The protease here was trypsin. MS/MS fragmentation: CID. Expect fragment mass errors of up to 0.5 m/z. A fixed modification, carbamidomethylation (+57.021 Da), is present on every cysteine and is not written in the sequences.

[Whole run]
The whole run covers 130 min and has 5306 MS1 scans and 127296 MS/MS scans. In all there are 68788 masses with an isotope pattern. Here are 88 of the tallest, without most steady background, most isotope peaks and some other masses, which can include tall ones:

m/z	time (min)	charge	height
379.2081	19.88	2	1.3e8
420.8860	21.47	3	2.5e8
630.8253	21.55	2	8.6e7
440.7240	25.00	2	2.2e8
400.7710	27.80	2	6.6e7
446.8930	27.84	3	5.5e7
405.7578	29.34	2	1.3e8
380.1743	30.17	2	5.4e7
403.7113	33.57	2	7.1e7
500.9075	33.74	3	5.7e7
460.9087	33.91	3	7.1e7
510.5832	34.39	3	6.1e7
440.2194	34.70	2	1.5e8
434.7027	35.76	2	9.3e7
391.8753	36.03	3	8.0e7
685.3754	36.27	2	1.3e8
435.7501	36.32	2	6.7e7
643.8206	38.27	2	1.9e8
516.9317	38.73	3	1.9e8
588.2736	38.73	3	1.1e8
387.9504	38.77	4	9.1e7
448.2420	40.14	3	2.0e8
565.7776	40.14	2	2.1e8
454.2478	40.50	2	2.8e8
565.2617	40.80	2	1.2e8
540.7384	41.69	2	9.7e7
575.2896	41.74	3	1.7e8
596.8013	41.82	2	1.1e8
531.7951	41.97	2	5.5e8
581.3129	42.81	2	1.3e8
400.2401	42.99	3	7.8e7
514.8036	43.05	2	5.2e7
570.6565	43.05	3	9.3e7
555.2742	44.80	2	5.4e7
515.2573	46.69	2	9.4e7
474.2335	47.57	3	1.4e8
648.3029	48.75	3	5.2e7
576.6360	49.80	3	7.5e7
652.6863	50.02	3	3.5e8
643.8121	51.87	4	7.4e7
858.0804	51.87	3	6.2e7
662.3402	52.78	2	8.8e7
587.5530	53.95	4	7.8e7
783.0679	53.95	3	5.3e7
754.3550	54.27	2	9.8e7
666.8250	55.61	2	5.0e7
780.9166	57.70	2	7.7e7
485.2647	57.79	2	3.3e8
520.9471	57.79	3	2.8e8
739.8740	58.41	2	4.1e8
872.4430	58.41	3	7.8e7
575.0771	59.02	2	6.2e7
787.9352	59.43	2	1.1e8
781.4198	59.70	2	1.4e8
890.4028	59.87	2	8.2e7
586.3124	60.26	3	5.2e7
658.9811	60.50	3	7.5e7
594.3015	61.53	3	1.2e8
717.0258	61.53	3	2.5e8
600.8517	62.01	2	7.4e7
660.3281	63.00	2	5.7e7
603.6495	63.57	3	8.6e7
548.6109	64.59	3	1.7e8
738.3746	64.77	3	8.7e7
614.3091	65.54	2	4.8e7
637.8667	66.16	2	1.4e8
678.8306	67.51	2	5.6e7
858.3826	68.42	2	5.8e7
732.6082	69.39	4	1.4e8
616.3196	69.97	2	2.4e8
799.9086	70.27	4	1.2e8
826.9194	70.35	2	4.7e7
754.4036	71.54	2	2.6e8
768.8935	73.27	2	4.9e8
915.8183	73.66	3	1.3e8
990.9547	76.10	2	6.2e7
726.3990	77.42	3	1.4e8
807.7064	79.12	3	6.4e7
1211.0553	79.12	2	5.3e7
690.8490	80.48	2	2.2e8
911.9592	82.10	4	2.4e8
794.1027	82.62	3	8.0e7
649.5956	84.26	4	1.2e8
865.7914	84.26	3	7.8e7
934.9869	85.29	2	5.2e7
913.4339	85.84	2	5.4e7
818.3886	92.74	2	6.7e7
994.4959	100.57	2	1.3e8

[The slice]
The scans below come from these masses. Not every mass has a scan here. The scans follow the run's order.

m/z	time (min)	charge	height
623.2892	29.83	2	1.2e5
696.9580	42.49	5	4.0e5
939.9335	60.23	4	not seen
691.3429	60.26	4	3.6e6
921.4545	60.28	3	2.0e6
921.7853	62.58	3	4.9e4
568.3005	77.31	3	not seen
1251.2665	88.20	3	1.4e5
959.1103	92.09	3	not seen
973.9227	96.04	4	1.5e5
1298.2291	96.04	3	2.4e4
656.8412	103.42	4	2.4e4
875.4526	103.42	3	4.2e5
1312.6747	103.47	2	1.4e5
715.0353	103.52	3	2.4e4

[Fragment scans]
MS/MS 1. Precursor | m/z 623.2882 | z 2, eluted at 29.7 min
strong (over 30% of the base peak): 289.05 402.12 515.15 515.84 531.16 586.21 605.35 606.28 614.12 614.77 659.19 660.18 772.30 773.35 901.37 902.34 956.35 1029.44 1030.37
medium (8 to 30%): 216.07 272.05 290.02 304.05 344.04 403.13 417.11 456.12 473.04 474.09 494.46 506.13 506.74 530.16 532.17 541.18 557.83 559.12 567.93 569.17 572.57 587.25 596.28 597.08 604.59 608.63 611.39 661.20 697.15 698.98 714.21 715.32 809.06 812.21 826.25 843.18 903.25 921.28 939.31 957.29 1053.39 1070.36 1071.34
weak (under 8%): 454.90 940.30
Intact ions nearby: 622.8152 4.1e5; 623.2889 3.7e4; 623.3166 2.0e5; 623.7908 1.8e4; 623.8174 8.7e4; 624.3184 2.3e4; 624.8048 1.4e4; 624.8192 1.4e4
Assignment: SSGQPEEELNR 0.99
Labelled peaks: precursor-H2O++ (614.12), y4+ (531.16), y2+ (289.05), y3+ (402.12), b6+ (586.21), y5+ (660.18), y4+ iso1 (532.17), b9-H2O+ (939.31), b6+ iso1 (587.25), b6-NH3+ (569.17), b8-H2O+ (826.25), b7-H2O+ (697.15), b10+ or y9+ (1071.34), y3+ iso1 (403.13), y2-NH3+ (272.05), y5+ iso1 (661.20), b10-H2O+ or y9-H2O+ (1053.39)

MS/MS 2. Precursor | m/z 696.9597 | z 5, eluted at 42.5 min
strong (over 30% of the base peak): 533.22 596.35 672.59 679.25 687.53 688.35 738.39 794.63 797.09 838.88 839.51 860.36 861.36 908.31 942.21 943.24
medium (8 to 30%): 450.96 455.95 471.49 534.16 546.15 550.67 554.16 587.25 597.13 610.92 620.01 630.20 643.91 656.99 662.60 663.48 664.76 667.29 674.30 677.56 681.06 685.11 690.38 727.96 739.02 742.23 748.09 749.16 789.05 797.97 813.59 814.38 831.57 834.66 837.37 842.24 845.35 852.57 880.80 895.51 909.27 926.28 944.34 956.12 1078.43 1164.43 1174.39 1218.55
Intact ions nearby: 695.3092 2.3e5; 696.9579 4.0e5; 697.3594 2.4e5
Assignment: KTEEKPEEEPAPEEHKPQSLQELVSHTVVR 0.90
Labelled peaks: y19+++ (738.39), y21+++ (794.63), b7+ (842.24), b13++ (748.09), b15++ or y23+++ (880.80)

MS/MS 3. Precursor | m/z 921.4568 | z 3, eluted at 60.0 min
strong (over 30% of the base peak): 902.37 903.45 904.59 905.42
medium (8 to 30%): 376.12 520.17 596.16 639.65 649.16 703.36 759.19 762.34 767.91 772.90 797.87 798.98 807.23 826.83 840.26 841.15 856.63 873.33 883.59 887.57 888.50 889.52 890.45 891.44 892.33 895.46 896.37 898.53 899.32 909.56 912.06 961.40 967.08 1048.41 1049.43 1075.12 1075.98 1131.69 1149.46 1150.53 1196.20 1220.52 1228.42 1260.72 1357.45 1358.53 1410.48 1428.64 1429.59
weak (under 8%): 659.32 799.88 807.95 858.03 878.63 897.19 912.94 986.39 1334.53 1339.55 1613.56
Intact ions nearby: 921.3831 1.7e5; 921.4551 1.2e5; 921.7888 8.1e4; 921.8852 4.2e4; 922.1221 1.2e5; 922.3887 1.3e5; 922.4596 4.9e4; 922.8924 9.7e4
Assignment: ELEEISERLEEAGGATSAQIEMNKK 0.99
Labelled peaks: y7+ (890.45), y10+ (1149.46), y9+ (1048.41), y20++ (1075.12), y23++ (1260.72), y21++ (1131.69), y22+++ (797.87), y14++ (703.36), b11+ (1357.45), y6+ (762.34), y8+ (961.40), y15++ (767.91), y5+ (649.16), y7+ iso1 (891.44), b5-H2O+ (596.16), y10+ iso1 (1150.53), y18++ (967.08), y9+ iso1 (1049.43), b10+ (1228.42), y7-NH3+ (873.33), b11+ iso1 (1358.53), y22++ (1196.20), b15++ (807.23), y4+ (520.17), y11+ (1220.52), b12+ (1428.64), b12+ iso1 (1429.59), b11-H2O+ (1339.55), y13+ (1334.53), b15+ (1613.56), b16++ (858.03), y24+++ (878.63), b8+ (986.39)

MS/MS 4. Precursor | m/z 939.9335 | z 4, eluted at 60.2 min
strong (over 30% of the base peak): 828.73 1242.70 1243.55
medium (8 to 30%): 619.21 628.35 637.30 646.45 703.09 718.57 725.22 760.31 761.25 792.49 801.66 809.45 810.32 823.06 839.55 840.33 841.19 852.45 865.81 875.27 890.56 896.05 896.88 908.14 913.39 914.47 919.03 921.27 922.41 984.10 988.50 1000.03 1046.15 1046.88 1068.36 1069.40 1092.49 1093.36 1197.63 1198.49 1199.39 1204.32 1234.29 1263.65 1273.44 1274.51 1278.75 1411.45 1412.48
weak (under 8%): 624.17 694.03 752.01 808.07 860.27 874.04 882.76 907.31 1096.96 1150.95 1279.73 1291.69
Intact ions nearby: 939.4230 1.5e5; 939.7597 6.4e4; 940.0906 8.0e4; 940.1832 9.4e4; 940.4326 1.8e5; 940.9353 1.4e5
Assignment: none found

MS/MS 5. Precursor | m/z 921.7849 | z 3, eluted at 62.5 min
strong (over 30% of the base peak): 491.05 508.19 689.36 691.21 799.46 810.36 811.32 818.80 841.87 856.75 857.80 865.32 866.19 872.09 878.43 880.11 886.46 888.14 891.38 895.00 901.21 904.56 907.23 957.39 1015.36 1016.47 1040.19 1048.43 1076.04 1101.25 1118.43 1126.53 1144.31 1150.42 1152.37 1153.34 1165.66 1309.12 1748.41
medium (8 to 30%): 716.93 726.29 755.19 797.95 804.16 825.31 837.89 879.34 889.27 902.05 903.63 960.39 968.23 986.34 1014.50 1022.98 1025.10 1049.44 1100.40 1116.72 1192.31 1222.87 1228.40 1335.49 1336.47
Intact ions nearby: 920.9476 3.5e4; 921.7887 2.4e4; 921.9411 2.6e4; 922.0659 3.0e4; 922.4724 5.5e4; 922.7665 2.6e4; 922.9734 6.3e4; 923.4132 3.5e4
Assignment: ELEEISERLEEAGGATSAQIEMN(deam)KK 0.35; alternatively ELEEISERLEEAGGATSAQ(deam)IEMNKK 0.30; alternatively anything else 0.35
Too few site-determining ions to place the modification firmly.
Labelled peaks (first sequence): b16++ (857.80), y10+ (1150.42), y7+ (891.38), b24++ (1309.12), b10+ (1228.40), y19-H2O++ (1022.98), y13+ (1335.49), y21+++ (755.19), b8+ (986.34), y13+ iso1 (1336.47)

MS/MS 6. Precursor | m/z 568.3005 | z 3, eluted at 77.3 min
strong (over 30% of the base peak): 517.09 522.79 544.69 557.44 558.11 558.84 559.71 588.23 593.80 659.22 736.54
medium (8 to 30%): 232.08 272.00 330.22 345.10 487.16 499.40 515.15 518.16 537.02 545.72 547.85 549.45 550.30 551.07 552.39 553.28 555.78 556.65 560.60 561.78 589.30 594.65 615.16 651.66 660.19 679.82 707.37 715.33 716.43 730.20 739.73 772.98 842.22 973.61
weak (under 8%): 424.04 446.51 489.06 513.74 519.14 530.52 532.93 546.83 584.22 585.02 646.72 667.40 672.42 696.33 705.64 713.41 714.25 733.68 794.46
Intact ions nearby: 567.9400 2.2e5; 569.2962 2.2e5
Assignment: TATEIVVQMAAAN(deam)GIGR 0.98
Labelled peaks: b10++ (522.79), b12++ (593.80), y5+ (517.09), b11++ (558.11), y6+ (588.23), y11++ (544.69), y7+ (659.22), b15++ (736.54), b14++ (679.82), y6+ iso1 (589.30), y5+ iso1 (518.16), b9++ (487.16), y8+ (730.20), b6+ (615.16), b13++ (651.66), y7+ iso1 (660.19), b8+ (842.22), y3+ (345.10), y7++ (330.22), y14++ (715.33), y2+ (232.08), b10-H2O++ (513.74), b7-H2O+ (696.33)

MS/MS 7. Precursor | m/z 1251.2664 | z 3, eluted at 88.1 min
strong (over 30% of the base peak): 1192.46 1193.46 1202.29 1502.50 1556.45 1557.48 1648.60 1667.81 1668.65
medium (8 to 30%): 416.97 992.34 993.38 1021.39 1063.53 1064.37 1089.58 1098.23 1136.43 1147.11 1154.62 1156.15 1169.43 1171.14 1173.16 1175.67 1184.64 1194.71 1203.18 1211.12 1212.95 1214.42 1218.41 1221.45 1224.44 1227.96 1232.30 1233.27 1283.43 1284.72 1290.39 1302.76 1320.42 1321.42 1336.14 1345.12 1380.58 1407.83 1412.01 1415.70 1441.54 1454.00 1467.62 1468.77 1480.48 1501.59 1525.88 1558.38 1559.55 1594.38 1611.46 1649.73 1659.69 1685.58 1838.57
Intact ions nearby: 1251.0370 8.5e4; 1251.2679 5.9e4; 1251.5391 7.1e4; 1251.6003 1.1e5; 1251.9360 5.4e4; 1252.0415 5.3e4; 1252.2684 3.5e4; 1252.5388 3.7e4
Assignment: RAGAEGSSNVFSMFDQTQIQEFKEAFTVIDQNR as its M+1 isotope 0.55; alternatively RAGAEGSSNVFSMFDQTQIQ(deam)EFKEAFTVIDQNR 0.10; alternatively RAGAEGSSNVFSMFDQ(deam)TQIQEFKEAFTVIDQNR 0.10; alternatively RAGAEGSSNVFSMFDQTQ(deam)IQEFKEAFTVIDQNR 0.05; alternatively anything else 0.20
Labelled peaks (first sequence): y10+ (1192.46), b15+ iso1 (1557.48), b15+ (1556.45), b30++ (1667.81), y18++ (1098.23), y8+ (992.34), y12+ (1467.62), y9+ (1063.53), b25++ (1380.58), y12+ iso1 (1468.77), b26++ (1454.00), y3+ (416.97), b14+ (1441.54), y11+ (1320.42), y23++ (1412.01), b24++ (1345.12), y8+ iso1 (993.38), y11+ iso1 (1321.42)

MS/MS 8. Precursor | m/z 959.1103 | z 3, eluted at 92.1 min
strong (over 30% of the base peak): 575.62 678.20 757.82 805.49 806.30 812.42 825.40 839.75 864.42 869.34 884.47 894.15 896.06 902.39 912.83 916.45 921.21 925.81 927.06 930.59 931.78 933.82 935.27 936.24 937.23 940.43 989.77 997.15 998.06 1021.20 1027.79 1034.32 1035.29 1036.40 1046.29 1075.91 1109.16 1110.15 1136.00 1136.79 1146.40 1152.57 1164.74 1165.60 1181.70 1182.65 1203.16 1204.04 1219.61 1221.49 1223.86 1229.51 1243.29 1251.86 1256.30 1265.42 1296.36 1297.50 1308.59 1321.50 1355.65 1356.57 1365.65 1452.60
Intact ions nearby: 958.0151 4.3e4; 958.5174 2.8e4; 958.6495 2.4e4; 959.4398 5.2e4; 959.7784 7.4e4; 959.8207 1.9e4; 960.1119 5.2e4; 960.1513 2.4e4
Assignment: IMKPQDFEYIWQN(deam)FVEQEEGESK 0.70; alternatively IMKPQDFEYIWQ(deam)NFVEQEEGESK 0.15; alternatively IMKPQDFEYIWQNFVEQ(deam)EEGESK 0.05
Too few site-determining ions to place the modification firmly.
Labelled peaks (first sequence): b21++ (1321.50), b9+ (1152.57), y8+ (935.27), y9+ (1034.32), y20++ (1251.86), y6+ (678.20)

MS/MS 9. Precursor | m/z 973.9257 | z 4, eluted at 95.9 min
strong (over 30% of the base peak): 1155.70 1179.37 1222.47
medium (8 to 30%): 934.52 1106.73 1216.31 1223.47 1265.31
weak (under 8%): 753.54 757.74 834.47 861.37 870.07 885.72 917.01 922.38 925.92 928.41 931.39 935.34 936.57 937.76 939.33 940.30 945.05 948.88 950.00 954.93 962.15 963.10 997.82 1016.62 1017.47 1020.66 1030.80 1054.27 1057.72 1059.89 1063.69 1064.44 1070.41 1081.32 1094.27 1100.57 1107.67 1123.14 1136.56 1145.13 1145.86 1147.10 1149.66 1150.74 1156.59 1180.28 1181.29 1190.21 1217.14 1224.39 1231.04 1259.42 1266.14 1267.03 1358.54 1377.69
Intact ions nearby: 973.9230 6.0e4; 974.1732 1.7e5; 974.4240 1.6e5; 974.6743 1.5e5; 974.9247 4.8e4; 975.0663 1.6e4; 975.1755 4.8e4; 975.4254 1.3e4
Assignment: VEEAFEEEEFHEVQEYFEEEEFHEVEEFIR 0.99
Labelled peaks: y28+++ (1222.47), y27+++ (1179.37), y26+++ (1155.70), y25+++ (1106.73), y21+++ (934.52), y29+++ (1265.31), y28-H2O+++ (1216.31), y17++ (1145.13), y15++ (1016.62), b7+ (834.47), b15++ (931.39)

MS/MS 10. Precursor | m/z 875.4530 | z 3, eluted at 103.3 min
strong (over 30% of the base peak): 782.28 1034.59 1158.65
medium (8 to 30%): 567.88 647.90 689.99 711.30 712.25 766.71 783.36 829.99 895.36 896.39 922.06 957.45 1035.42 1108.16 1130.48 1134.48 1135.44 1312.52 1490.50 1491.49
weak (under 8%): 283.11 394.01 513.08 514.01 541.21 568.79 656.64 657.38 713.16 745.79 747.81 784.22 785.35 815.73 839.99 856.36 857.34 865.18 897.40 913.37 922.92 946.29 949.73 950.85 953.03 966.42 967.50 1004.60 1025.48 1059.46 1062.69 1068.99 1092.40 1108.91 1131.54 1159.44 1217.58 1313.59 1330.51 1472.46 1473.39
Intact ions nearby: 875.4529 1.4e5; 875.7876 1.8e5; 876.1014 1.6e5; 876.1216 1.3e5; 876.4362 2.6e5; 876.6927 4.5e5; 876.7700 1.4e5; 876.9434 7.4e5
Assignment: FGEGLLEAELASLCPAAIAPYYLR 0.90
Labelled peaks: y6+ (782.28), y5+ (711.30), b18++ (922.06), y7+ (895.36), b19++ (957.45), y10++ (567.88), y10+ (1134.48), b11+ (1130.48), y10+ iso1 (1135.44), b14+ (1490.50), y7+ iso1 (896.39), b16++ (829.99), b14+ iso1 (1491.49), y5+ iso1 (712.25), y11++ (647.90), b13-H2O+ (1312.52), b11+ iso1 (1131.54), b13+ (1330.51), y8+ (966.42), b9+ (946.29), b14++ (745.79), b13-H2O+ iso1 (1313.59), b17-H2O++ (856.36), y15++ (839.99), y8+ iso1 (967.50), y18++ (1004.60), y13++ (747.81), b10+ (1059.46), b12+ (1217.58)

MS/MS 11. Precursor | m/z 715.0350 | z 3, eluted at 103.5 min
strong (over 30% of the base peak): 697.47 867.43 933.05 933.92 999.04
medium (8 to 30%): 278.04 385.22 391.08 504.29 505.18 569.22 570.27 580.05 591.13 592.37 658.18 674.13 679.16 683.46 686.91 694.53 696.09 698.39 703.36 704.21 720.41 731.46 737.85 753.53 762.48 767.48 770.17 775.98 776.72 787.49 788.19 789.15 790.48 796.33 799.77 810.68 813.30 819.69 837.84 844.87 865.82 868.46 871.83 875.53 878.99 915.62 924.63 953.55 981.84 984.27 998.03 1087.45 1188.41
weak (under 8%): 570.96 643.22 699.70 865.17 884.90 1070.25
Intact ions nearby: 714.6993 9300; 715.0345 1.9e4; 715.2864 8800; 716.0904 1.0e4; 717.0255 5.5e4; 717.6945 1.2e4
Assignment: EEKALLPLELQDDGSDSRK 0.40; alternatively AGYYDLLIDIHLSSYATAR as its M+1 isotope 0.05; alternatively anything else 0.55
Another sequence also explains some of the peaks.
Labelled peaks (first sequence): b18++ (999.04), y9++ (504.29), b10++ (569.22), y16++ (878.99), y5+ (592.37), b14++ (776.72)

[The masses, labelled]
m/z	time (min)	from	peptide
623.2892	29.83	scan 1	SSGQPEEELNR
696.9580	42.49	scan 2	KTEEKPEEEPAPEEHKPQSLQELVSHTVVR
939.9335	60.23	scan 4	unlabelled
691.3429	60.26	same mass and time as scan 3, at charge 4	ELEEISERLEEAGGATSAQIEMNKK
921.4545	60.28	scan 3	ELEEISERLEEAGGATSAQIEMNKK
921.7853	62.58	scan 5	ELEEISERLEEAGGATSAQIEMN(deam)KK (only a guess)
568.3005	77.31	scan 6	TATEIVVQMAAAN(deam)GIGR
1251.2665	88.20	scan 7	RAGAEGSSNVFSMFDQTQIQEFKEAFTVIDQNR as its M+1 isotope (uncertain)
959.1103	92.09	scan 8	IMKPQDFEYIWQN(deam)FVEQEEGESK (site uncertain)
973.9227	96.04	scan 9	VEEAFEEEEFHEVQEYFEEEEFHEVEEFIR
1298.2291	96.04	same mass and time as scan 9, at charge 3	VEEAFEEEEFHEVQEYFEEEEFHEVEEFIR
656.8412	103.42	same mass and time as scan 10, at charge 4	FGEGLLEAELASLCPAAIAPYYLR
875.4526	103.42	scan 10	FGEGLLEAELASLCPAAIAPYYLR
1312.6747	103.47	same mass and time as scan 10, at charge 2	FGEGLLEAELASLCPAAIAPYYLR
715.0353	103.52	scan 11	EEKALLPLELQDDGSDSRK (only a guess)